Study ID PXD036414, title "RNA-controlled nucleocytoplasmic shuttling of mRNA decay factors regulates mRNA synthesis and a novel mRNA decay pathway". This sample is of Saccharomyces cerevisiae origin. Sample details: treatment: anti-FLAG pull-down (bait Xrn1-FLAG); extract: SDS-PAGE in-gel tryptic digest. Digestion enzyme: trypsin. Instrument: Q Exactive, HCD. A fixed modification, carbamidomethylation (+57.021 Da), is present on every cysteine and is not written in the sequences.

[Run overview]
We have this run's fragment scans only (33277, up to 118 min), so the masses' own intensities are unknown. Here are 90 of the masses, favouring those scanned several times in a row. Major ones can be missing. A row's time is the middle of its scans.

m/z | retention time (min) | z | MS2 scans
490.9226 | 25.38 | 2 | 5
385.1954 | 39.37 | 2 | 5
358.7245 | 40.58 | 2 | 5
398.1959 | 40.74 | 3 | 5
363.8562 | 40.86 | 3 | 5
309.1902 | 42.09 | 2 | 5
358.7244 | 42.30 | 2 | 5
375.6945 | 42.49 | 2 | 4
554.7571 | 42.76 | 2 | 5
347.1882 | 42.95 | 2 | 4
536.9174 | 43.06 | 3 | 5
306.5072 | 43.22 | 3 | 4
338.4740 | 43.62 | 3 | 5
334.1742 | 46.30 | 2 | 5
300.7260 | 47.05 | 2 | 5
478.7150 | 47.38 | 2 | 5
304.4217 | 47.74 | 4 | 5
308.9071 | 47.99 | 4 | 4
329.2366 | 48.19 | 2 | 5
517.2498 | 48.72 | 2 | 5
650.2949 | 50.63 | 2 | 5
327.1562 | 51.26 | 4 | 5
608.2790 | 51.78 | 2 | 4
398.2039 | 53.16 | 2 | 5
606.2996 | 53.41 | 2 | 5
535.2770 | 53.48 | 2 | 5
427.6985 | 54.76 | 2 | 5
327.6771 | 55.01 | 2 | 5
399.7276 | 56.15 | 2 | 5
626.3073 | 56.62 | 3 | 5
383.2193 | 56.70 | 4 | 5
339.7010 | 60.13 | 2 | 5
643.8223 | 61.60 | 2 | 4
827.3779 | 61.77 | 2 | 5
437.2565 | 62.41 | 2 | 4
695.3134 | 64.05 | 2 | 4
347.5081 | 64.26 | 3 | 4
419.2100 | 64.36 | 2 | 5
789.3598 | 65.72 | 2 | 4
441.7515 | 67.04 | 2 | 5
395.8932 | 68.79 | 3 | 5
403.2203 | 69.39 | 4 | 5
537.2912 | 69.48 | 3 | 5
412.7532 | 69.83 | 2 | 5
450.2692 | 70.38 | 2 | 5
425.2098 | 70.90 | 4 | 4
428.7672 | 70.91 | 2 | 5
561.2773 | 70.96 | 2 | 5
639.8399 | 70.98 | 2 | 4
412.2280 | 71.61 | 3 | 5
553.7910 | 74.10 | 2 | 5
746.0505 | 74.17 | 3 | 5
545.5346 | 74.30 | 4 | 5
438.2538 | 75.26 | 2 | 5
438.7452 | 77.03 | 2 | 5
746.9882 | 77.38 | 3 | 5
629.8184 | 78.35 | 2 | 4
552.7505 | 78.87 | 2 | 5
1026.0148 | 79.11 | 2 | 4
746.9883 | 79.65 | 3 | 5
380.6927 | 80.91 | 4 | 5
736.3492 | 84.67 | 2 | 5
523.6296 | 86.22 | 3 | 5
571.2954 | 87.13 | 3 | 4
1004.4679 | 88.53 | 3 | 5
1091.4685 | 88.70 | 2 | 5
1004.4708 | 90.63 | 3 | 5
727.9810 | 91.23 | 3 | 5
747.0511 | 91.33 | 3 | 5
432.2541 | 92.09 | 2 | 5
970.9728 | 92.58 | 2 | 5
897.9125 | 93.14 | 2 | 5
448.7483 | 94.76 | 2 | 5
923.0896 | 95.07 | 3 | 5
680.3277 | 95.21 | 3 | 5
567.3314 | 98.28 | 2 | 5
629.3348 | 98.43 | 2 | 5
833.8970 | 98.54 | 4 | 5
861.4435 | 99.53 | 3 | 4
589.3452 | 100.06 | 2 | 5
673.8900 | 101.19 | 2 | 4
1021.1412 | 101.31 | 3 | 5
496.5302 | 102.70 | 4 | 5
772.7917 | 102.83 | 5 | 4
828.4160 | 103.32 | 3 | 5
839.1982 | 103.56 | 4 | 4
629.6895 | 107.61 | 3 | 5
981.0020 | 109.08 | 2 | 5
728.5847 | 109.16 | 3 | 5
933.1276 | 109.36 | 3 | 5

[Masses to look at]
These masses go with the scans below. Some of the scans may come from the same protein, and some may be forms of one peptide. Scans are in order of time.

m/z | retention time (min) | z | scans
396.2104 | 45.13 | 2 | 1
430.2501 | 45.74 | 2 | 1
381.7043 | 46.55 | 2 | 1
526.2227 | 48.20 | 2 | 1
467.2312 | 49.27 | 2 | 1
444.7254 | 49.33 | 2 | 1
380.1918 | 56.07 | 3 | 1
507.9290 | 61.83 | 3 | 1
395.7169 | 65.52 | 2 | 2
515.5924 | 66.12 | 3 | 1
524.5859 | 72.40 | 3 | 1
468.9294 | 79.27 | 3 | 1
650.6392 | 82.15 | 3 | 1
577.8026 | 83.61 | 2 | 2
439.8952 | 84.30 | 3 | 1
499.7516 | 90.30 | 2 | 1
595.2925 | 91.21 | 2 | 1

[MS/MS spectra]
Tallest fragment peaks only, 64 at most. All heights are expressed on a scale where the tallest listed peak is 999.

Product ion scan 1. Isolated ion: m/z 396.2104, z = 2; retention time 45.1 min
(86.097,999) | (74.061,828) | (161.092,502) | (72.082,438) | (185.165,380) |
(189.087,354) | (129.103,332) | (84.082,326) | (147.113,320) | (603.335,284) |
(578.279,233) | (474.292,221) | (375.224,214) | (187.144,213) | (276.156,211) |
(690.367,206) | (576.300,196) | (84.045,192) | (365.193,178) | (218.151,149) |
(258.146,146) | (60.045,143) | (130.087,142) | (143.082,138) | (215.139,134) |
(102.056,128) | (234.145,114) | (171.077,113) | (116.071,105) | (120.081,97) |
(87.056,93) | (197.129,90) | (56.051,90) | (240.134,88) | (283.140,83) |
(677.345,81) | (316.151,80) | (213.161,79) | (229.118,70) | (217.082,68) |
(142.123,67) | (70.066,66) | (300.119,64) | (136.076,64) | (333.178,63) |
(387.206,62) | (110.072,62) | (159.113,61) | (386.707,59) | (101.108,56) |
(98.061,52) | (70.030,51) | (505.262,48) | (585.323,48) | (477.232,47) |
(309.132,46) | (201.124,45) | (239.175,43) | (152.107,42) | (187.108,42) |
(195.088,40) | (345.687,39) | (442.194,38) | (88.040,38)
Putative IDs:
1. TSEVVEK, firm, 99%
Assigned peaks: 60.045 is immonium S; 72.082 is immonium V; 74.061 is a1; 84.045 is immonium E-18; 84.082 is immonium K-17; 101.108 is immonium K; 102.056 is immonium E; 129.103 is y1-18; 130.087 is y1-17; 147.113 is y1; 161.092 is a2; 171.077 is b2-18; 189.087 is b2; 201.124 is int EV-28; 217.082 is int SE; 229.118 is int EV; 258.146 is y2-18; 276.156 is y2; 300.119 is b3-18; 316.151 is int SEV; 345.687 is y6^2+; 375.224 is y3; 387.206 is parent-18^2+; 474.292 is y4; 585.323 is y5-18; 603.335 is y5; 690.367 is y6

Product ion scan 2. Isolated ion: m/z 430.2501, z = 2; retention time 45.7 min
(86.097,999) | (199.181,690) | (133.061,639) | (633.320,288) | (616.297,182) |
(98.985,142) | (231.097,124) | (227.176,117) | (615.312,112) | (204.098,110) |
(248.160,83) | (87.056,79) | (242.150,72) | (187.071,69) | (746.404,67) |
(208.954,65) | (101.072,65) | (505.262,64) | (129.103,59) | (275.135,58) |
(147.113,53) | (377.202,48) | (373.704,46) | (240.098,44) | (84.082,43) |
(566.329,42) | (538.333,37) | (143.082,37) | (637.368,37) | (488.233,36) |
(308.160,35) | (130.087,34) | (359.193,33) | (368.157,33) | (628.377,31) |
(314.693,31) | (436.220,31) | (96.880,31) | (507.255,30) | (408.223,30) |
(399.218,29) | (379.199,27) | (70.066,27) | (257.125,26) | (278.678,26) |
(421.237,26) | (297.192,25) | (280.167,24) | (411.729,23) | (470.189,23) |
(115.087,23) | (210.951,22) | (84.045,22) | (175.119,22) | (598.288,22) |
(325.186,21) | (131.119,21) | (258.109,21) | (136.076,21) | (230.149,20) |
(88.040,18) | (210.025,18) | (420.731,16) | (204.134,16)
Putative IDs:
1. LIQQETK, firm, 99%
Assigned peaks: 84.045 is immonium E-18; 84.082 is immonium K-17; 86.097 is immonium L/I; 101.072 is immonium Q; 129.103 is y1-18; 130.087 is y1-17; 147.113 is y1; 199.181 is a2; 227.176 is b2; 230.149 is y2-18; 231.097 is int ET; 240.098 is int QE-18; 242.150 is int IQ; 248.160 is y2; 257.125 is int QQ; 258.109 is int QE; 308.160 is y5-18^2+; 359.193 is y3-18; 373.704 is y6^2+; 377.202 is y3; 421.237 is parent-18^2+; 488.233 is y4-17; 505.262 is y4; 615.312 is y5-18; 616.297 is y5-17; 633.320 is y5; 746.404 is y6

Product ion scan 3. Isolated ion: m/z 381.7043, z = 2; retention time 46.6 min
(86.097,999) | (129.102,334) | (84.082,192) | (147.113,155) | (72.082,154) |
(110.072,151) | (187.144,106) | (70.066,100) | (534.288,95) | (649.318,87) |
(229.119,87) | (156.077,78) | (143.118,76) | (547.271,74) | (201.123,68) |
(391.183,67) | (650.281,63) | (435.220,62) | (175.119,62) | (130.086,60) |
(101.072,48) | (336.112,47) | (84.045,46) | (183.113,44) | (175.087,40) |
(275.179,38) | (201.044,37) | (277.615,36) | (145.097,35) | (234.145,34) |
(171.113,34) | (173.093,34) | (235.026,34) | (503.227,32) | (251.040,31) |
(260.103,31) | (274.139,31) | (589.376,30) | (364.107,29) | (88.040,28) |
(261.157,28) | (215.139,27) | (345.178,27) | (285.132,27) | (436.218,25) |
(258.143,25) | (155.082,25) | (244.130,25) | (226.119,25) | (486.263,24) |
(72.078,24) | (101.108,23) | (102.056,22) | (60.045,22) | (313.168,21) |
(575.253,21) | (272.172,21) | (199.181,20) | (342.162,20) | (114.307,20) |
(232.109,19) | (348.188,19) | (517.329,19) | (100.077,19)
Putative IDs:
1. LDVSSNK, firm, 99%
Assigned peaks: 60.045 is immonium S; 72.082 is immonium V; 84.082 is immonium K-17; 86.097 is immonium L/I; 88.040 is immonium D; 101.108 is immonium K; 129.102 is y1-18; 130.086 is y1-17; 147.113 is y1; 201.123 is a2; 229.119 is b2; 244.130 is y2-17; 261.157 is y2; 274.139 is int VSS; 348.188 is y3; 435.220 is y4; 534.288 is y5; 649.318 is y6

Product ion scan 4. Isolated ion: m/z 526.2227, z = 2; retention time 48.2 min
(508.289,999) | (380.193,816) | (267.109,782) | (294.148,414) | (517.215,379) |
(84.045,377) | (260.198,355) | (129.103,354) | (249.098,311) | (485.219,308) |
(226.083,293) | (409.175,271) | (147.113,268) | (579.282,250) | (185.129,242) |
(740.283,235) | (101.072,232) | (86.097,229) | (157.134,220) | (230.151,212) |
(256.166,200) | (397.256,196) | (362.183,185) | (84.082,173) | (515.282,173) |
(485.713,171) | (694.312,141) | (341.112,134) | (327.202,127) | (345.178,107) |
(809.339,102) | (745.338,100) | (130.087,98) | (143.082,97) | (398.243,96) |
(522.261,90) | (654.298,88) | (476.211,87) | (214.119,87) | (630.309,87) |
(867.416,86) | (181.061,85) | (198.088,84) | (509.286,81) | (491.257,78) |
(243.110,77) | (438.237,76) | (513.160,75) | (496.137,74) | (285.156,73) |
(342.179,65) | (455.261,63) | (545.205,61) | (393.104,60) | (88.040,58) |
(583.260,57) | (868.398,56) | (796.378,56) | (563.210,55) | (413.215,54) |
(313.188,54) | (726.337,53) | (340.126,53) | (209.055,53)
Putative IDs:
1. QNDDGLDM(+15.99)K, firm, 99%
Assigned peaks: 84.045 is immonium Q-17; 84.082 is immonium K-17; 86.097 is immonium L/I; 88.040 is immonium D; 101.072 is a1; 129.103 is y1-18; 130.087 is y1-17; 147.113 is y1; 226.083 is b2-17; 230.151 is y2-64; 243.110 is b2; 294.148 is y2; 340.126 is b3-18; 341.112 is b3-17; 345.178 is y3-64; 409.175 is y3; 513.160 is b5-17; 515.282 is y5-64; 517.215 is parent-18^2+; 522.261 is y4; 579.282 is y5; 630.309 is y6-64; 694.312 is y6; 740.283 is b7-18; 745.338 is y7-64; 809.339 is y7

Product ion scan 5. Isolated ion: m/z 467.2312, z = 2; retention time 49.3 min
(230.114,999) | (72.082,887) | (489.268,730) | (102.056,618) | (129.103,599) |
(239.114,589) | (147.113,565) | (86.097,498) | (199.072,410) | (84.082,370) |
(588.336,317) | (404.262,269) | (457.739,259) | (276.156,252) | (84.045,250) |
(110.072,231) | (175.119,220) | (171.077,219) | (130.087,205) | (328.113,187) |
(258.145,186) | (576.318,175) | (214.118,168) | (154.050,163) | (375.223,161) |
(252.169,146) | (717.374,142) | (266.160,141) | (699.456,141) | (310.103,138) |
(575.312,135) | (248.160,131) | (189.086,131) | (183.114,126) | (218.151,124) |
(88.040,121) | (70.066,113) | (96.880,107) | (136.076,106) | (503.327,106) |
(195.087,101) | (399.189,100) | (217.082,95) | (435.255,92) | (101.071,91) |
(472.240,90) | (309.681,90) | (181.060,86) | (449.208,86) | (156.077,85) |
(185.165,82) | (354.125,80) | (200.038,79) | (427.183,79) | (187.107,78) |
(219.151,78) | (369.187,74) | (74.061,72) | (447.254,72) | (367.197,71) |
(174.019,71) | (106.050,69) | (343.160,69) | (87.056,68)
Putative IDs:
1. ESEVNVEK, firm, 99%
Assigned peaks: 72.082 is immonium V; 84.045 is immonium E-18; 84.082 is immonium K-17; 87.056 is immonium N; 102.056 is a1; 129.103 is y1-18; 130.087 is y1-17; 147.113 is y1; 189.086 is a2; 199.072 is b2-18; 217.082 is b2; 258.145 is y2-18; 276.156 is y2; 328.113 is b3-18; 343.160 is int EVN; 375.223 is y3; 427.183 is b4-18; 472.240 is y4-17; 489.268 is y4; 588.336 is y5; 717.374 is y6

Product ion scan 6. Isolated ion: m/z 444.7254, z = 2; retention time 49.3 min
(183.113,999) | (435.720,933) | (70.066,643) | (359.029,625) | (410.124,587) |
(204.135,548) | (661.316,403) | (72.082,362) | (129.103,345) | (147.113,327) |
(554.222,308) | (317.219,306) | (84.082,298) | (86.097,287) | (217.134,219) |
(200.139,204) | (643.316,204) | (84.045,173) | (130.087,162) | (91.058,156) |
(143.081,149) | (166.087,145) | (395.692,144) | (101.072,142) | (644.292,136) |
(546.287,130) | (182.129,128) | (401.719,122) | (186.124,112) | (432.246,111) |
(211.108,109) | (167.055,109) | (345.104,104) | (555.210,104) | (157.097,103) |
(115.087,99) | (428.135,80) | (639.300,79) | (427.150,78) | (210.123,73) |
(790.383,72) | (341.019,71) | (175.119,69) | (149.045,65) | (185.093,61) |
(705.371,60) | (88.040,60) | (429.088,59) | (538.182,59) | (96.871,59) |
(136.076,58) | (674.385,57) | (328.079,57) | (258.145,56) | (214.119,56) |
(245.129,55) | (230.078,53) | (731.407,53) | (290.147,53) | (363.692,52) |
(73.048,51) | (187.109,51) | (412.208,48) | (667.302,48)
Putative IDs:
1. QVDNDLGK, firm, 99%
Assigned peaks: 72.082 is immonium V; 84.045 is immonium Q-17; 84.082 is immonium K-17; 86.097 is immonium L/I; 88.040 is immonium D; 101.072 is a1; 129.103 is y1-18; 130.087 is y1-17; 147.113 is y1; 186.124 is y2-18; 187.109 is y2-17; 200.139 is a2; 204.135 is y2; 210.123 is b2-18; 211.108 is b2-17; 230.078 is int DN; 317.219 is y3; 345.104 is int DND; 432.246 is y4; 435.720 is parent-18^2+; 546.287 is y5; 554.222 is b5-18; 555.210 is b5-17; 644.292 is y6-17; 661.316 is y6; 667.302 is b6-18

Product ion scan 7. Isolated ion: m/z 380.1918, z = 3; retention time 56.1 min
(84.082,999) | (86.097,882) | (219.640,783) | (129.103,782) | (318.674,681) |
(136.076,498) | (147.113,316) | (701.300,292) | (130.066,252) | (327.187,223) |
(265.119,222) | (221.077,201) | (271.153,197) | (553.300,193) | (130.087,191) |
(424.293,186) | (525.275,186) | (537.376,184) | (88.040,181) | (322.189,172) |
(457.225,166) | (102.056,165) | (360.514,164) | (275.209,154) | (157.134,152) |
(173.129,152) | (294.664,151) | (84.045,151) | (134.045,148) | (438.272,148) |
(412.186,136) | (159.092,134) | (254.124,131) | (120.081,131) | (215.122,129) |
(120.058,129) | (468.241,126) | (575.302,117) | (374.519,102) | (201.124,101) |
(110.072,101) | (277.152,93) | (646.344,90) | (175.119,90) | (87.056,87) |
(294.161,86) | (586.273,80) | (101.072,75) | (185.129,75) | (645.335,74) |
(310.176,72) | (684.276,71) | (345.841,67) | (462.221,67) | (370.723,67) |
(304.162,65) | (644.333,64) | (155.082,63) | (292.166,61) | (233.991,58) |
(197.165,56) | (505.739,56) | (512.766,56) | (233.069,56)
Putative IDs:
1. NRWEDYKK, firm, 99%
Assigned peaks: 84.045 is immonium E-18; 84.082 is immonium K-17; 87.056 is a1; 88.040 is immonium D; 102.056 is immonium E; 129.103 is y1-18; 130.087 is y1-17; 136.076 is immonium Y; 147.113 is y1; 159.092 is immonium W; 219.640 is y3^2+; 254.124 is b2-17; 271.153 is b2; 275.209 is y2; 277.152 is y4^2+; 374.519 is parent-17^3+; 438.272 is y3; 512.766 is y7^2+; 553.300 is y4; 586.273 is b4; 684.276 is b5-17; 701.300 is b5

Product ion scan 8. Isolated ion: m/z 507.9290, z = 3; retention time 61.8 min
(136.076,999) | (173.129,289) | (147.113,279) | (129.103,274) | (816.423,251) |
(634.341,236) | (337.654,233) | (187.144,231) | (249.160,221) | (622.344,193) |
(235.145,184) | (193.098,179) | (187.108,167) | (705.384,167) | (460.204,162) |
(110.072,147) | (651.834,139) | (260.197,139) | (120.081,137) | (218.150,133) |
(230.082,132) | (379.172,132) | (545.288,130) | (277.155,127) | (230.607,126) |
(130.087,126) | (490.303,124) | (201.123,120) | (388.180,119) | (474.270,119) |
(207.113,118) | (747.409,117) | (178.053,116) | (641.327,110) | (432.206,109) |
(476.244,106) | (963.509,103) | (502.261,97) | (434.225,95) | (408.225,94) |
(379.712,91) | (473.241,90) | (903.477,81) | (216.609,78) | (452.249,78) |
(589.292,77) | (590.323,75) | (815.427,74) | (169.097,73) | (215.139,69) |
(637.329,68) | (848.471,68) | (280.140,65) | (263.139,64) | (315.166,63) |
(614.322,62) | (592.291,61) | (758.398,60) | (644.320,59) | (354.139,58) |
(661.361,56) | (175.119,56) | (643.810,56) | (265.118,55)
Putative IDs:
1. HNAHVDTISISEAK, firm, 99%
Assigned peaks: 110.072 is immonium H; 129.103 is y1-18; 130.087 is y1-17; 147.113 is y1; 201.123 is y2-17; 218.150 is y2; 230.607 is b4^2+; 280.140 is b5^2+; 337.654 is b6^2+; 379.172 is b7-18^2+; 388.180 is b7^2+; 434.225 is y4; 460.204 is b4; 634.341 is y6; 643.810 is b12-18^2+; 848.471 is y8; 963.509 is y9

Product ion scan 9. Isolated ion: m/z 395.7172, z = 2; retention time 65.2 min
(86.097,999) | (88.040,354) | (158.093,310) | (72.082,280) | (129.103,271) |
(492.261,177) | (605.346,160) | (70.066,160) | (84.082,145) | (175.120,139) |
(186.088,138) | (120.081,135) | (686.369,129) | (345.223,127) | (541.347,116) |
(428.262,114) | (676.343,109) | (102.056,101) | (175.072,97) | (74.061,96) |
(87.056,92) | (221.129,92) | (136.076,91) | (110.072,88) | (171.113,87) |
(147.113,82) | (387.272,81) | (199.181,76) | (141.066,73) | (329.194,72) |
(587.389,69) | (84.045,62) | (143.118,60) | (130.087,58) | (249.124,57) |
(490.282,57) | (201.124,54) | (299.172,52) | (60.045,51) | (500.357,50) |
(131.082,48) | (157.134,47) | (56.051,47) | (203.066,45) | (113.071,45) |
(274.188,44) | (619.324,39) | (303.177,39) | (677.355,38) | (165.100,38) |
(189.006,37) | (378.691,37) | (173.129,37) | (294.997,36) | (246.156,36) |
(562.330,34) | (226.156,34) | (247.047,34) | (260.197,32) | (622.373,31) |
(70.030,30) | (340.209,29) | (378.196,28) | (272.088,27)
Putative IDs:
1. NALM(+15.99)GLR, good, 90%
Assigned peaks: 86.097 is immonium L/I; 87.056 is a1; 158.093 is a2; 175.120 is y1; 186.088 is b2; 299.172 is b3; 303.177 is y5^2+; 345.223 is y3; 428.262 is y4-64; 492.261 is y4; 541.347 is y5-64; 605.346 is y5

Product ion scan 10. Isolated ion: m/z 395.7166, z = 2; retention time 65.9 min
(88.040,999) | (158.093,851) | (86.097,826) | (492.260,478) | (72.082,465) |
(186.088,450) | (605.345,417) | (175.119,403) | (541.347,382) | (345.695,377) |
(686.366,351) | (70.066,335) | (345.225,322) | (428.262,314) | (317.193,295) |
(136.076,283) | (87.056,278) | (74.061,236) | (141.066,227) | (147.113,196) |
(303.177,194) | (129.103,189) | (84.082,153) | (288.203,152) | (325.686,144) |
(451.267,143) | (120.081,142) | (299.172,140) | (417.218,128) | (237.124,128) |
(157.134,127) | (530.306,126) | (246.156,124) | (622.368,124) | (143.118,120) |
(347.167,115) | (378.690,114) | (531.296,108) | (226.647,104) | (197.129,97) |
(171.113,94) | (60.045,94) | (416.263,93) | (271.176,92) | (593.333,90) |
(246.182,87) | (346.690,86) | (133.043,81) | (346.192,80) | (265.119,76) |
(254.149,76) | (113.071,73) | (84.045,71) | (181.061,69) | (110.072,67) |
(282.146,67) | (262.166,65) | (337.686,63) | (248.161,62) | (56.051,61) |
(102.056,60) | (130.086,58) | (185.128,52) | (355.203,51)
Same precursor as scan 9. Shared peaks include scan 9's b2, b3, y1, y3, y4, y5 and y5^2+.
Putative IDs:
1. NALM(+15.99)GLR, firm, 99%
Assigned peaks: 86.097 is immonium L/I; 87.056 is a1; 158.093 is a2; 175.119 is y1; 186.088 is b2; 271.176 is a3; 282.146 is b3-17; 288.203 is y2; 299.172 is b3; 303.177 is y5^2+; 345.225 is y3; 428.262 is y4-64; 492.260 is y4; 541.347 is y5-64; 605.345 is y5

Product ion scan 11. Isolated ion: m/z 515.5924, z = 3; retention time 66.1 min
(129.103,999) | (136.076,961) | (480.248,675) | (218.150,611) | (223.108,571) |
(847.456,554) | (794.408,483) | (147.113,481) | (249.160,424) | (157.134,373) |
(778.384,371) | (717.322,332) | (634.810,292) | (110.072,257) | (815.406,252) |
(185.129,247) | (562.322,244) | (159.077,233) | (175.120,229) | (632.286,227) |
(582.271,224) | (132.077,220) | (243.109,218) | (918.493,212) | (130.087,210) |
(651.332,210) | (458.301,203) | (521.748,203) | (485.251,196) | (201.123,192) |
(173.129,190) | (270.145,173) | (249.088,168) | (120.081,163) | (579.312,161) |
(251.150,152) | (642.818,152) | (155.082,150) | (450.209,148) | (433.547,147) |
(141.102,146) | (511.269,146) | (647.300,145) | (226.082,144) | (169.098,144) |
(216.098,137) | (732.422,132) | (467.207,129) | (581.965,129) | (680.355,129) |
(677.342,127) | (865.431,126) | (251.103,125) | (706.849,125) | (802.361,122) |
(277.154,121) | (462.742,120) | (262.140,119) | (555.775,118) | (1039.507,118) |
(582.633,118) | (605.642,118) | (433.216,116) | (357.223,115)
Putative IDs:
1. LYSAADAEEHPTIK, good, 90%
Assigned peaks: 110.072 is immonium H; 129.103 is y1-18; 130.087 is y1-17; 136.076 is immonium Y; 147.113 is y1; 249.160 is a2; 277.154 is b2; 458.301 is y4; 462.742 is y8^2+; 555.775 is y10^2+; 634.810 is y12^2+; 1039.507 is y9

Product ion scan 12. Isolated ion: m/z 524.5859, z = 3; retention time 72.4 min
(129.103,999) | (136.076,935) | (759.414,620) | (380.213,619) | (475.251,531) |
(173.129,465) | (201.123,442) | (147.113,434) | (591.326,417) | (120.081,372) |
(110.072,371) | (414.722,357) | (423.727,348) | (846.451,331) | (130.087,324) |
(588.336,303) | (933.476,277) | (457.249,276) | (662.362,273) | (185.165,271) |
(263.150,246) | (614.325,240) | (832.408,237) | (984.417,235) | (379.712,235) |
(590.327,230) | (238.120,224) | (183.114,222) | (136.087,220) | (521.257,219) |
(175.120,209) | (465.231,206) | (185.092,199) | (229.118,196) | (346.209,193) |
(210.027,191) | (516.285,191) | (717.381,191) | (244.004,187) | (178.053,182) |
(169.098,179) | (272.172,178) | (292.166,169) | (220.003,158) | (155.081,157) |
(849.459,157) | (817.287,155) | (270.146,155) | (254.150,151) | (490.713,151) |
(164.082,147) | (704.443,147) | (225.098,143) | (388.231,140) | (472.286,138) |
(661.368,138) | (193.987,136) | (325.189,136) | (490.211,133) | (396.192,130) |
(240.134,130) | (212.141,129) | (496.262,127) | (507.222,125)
Putative IDs:
1. YKFM(+15.99)GPDEIEAQK, firm, 99%
Assigned peaks: 120.081 is immonium F; 129.103 is y1-18; 130.087 is y1-17; 136.076 is immonium Y; 147.113 is y1; 292.166 is b2; 346.209 is y3; 465.231 is y8^2+; 475.251 is y4; 588.336 is y5; 717.381 is y6; 832.408 is y7; 984.417 is b8

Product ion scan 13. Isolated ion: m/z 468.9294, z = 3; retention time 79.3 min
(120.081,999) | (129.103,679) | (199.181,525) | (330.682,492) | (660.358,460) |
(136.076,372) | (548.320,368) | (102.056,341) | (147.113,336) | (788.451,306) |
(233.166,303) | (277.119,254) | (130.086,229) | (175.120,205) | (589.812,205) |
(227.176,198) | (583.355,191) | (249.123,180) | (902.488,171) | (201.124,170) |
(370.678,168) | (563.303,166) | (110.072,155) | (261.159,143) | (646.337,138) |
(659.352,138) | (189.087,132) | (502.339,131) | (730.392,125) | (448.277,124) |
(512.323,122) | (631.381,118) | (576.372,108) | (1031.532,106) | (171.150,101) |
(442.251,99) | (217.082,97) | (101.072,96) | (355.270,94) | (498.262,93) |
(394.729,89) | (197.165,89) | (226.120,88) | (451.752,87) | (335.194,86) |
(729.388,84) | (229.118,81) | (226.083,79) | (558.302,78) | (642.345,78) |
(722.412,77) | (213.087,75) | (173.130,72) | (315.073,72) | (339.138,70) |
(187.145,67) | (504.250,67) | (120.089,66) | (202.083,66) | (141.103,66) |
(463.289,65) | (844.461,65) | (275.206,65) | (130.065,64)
Putative IDs:
1. ILFENPDLSTKK, good, 90%
2. KILFENPDLSTK, speculative, 10%
Assigned peaks (top candidate): 102.056 is immonium E; 120.081 is immonium F; 129.103 is y1-18; 130.086 is y1-17; 147.113 is y1; 199.181 is a2; 227.176 is b2; 275.206 is y2; 394.729 is y7^2+; 451.752 is y8^2+; 463.289 is y4; 576.372 is y5; 589.812 is y10^2+; 642.345 is int PDLSTK; 788.451 is y7; 902.488 is y8; 1031.532 is y9

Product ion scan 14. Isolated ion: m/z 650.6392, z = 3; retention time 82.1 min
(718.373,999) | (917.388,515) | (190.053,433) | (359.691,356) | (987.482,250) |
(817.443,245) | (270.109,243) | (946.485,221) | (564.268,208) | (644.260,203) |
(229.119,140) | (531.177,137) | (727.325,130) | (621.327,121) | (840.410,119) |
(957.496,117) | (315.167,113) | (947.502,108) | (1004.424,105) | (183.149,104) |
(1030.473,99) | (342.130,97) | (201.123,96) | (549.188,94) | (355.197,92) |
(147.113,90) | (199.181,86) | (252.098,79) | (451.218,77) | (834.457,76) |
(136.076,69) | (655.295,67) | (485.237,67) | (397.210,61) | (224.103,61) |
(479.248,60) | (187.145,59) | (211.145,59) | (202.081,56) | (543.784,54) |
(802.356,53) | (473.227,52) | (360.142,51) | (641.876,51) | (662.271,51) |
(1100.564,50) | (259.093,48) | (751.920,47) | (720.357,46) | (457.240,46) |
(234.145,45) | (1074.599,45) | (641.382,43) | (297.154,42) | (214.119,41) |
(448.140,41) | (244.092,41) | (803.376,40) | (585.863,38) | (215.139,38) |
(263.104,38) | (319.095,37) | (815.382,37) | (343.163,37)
Putative IDs:
1. (+42.01)-M(+15.99)EETIENVEVPSSNVSK, firm, 99%
Assigned peaks: 147.113 is y1; 187.145 is int TI-28; 190.053 is b1; 201.123 is int VE-28; 202.081 is int SN; 214.119 is int NV; 215.139 is int TI; 229.119 is int VE; 234.145 is y2; 244.092 is int EN; 259.093 is int EE; 319.095 is b2; 342.130 is int EET-18; 343.163 is int ENV; 359.691 is y7^2+; 360.142 is int EET; 448.140 is b3; 473.227 is int EETI; 485.237 is int PSSNV; 531.177 is b4-18; 549.188 is b4; 621.327 is y6; 644.260 is b5-18; 662.271 is b5; 718.373 is y7; 817.443 is y8; 946.485 is y9; 1004.424 is b8

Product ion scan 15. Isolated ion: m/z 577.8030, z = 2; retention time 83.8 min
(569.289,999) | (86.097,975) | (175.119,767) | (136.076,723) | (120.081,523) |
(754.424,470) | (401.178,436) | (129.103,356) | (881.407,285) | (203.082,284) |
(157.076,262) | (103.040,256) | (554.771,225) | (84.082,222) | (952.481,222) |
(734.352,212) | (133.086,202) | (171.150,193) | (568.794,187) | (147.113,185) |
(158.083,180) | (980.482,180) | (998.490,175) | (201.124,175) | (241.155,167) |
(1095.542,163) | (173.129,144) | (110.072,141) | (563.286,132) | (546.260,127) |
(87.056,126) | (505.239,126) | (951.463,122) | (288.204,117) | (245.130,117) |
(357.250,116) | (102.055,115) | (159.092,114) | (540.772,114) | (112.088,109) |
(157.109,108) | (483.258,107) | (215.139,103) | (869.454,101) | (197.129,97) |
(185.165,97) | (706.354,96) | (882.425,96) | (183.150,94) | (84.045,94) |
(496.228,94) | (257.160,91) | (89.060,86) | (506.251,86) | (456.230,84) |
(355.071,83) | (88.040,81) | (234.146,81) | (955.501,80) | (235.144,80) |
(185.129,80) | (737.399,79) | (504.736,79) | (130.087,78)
Putative IDs:
1. REDFSVFVR, firm, 99%
Assigned peaks: 84.045 is immonium E-18; 88.040 is immonium D; 102.055 is immonium E; 112.088 is immonium R-17; 120.081 is immonium F; 157.109 is y1-18; 175.119 is y1; 257.160 is y2-17; 401.178 is b3; 568.794 is parent-18^2+; 569.289 is parent-17^2+; 706.354 is a6; 734.352 is b6; 737.399 is y6-17; 754.424 is y6; 869.454 is y7; 881.407 is b7; 980.482 is b8; 998.490 is y8

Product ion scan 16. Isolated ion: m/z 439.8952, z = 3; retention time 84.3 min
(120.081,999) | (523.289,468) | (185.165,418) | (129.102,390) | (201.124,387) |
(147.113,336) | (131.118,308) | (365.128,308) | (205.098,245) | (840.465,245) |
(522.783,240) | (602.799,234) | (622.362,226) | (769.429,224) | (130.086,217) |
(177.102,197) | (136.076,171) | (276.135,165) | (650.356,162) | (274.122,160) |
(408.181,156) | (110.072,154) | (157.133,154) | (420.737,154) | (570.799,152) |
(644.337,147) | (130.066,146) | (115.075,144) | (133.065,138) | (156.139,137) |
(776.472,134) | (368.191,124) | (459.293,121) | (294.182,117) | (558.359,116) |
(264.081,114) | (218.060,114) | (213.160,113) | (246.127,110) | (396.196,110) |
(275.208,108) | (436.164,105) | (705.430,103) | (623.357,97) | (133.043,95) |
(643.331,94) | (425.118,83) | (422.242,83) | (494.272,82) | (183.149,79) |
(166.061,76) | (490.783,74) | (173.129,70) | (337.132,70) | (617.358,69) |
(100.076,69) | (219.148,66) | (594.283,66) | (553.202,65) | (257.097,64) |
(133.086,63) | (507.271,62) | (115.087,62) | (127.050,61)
Putative IDs:
1. LCGFAFVTM(+15.99)KK, firm, 99%
Assigned peaks: 120.081 is immonium F; 129.102 is y1-18; 130.086 is y1-17; 133.043 is immonium C(cam); 147.113 is y1; 246.127 is a2; 274.122 is b2; 275.208 is y2; 276.135 is int GFA; 365.128 is int CGF; 420.737 is y7^2+; 422.242 is y3; 436.164 is int CGFA; 459.293 is y4-64; 490.783 is y9-64^2+; 494.272 is y8^2+; 522.783 is y9^2+; 523.289 is y4; 558.359 is y5-64; 570.799 is y10-64^2+; 594.283 is y10-17^2+; 602.799 is y10^2+; 622.362 is y5; 705.430 is y6-64; 769.429 is y6; 776.472 is y7-64; 840.465 is y7

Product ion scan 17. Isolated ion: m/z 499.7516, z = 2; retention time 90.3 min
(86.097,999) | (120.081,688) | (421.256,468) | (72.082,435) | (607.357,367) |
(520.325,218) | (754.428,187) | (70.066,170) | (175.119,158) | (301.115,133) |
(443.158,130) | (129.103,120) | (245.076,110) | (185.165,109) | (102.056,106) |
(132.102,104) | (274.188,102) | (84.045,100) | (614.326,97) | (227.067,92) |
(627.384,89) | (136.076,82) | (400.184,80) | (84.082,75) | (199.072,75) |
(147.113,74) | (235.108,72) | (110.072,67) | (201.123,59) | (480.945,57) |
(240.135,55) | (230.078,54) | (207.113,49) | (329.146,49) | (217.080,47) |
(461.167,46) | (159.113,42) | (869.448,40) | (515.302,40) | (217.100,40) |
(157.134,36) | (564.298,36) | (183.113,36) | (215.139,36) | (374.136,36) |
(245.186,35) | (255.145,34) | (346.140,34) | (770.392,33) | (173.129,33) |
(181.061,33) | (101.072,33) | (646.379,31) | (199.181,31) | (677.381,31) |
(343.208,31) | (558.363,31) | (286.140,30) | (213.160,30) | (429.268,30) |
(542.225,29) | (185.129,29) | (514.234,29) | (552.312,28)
Against scan 15, this peptide measures about 156.10 Da lighter. Recurring here: that scan's y1, y6 and y7. Moved by the same mass: scan 15's b3 to 245.076 (b2 here).
Putative IDs:
1. EDFSVFVR, firm, 99%
Assigned peaks: 72.082 is immonium V; 84.045 is immonium E-18; 102.056 is a1; 120.081 is immonium F; 175.119 is y1; 207.113 is int FS-28; 217.080 is a2; 227.067 is b2-18; 235.108 is int FS; 245.076 is b2; 274.188 is y2; 374.136 is b3-18; 421.256 is y3; 461.167 is b4-18; 520.325 is y4; 607.357 is y5; 754.428 is y6; 869.448 is y7

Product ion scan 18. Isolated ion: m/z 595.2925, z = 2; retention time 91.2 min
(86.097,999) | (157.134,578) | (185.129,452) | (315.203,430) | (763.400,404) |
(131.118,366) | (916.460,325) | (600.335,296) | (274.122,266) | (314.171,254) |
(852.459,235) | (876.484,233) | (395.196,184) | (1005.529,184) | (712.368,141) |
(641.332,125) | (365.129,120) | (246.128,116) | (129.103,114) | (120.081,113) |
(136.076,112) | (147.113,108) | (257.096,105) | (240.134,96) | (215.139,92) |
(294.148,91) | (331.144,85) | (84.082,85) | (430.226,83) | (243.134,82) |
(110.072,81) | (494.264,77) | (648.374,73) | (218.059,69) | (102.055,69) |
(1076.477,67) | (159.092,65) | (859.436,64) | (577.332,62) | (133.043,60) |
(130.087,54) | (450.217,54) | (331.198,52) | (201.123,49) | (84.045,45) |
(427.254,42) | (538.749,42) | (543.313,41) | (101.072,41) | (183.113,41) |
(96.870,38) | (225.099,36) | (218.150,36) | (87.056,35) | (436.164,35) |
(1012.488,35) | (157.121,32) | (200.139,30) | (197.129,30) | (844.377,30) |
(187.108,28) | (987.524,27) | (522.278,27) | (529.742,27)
Relative to scan 16, this peptide measures about 128.09 Da lighter. Shared peaks include scan 16's b2 and y1. Moved by the same mass: that scan's y3 to 294.148 (y2 here), y4 to 395.196 (y3 here), y5 to 494.264 (y4 here), y6 to 641.332 (y5 here), y7 to 712.368 (y6 here).
Putative IDs:
1. LCGFAFVTM(+15.99)K, firm, 99%
Assigned peaks: 84.082 is immonium K-17; 86.097 is immonium L/I; 120.081 is immonium F; 129.103 is y1-18; 130.087 is y1-17; 133.043 is immonium C(cam); 147.113 is y1; 246.128 is a2; 274.122 is b2; 294.148 is y2; 331.144 is b3; 331.198 is y3-64; 365.129 is int CGF; 395.196 is y3; 430.226 is y7^2+; 436.164 is int CGFA; 450.217 is y8-17^2+; 494.264 is y4; 529.742 is y9-18^2+; 538.749 is y9^2+; 577.332 is y5-64; 641.332 is y5; 648.374 is y6-64; 712.368 is y6; 852.459 is y8-64; 859.436 is y7; 916.460 is y8; 1012.488 is y9-64

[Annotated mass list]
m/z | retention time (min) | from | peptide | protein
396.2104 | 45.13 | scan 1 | TSEVVEK | NOP4
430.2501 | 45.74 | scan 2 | LIQQETK | BFR2
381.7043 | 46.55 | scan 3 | LDVSSNK | ORC3
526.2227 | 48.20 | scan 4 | QNDDGLDM(+15.99)K | NOP4
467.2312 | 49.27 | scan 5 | ESEVNVEK | ORC3
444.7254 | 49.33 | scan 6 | QVDNDLGK | NOP4
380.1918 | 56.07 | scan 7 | NRWEDYKK | NOP4
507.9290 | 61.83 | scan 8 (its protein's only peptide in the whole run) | HNAHVDTISISEAK | NMD3 (rests on one peptide)
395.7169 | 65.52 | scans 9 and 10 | NALM(+15.99)GLR | NOP4
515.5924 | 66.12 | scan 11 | LYSAADAEEHPTIK | ORC3
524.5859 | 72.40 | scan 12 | YKFM(+15.99)GPDEIEAQK | NOP4
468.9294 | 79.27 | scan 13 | ILFENPDLSTKK | RPT2
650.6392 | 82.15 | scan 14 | (+42.01)-M(+15.99)EETIENVEVPSSNVSK | NOP4
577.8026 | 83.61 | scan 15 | REDFSVFVR | NOP4
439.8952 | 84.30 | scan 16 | LCGFAFVTM(+15.99)KK | NOP4
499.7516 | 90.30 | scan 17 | EDFSVFVR | NOP4
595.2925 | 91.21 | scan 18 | LCGFAFVTM(+15.99)K | NOP4

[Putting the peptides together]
- Scans 1, 4, 6, 7, 9, 10, 12, 14, 15, 16, 17 and 18: 11 peptides of Nucleolar protein 4 (NOP4, P37838). These scans cover residues 1-26, 110-116, 187-197, 227-234, 287-295, 514-526, 565-571 and 594-601 of its 685 residues.
- Scans 3, 5 and 11: 3 peptides of Origin recognition complex subunit 3 (ORC3, P54790). These scans cover residues 49-56, 150-163 and 266-272 of its 616 residues.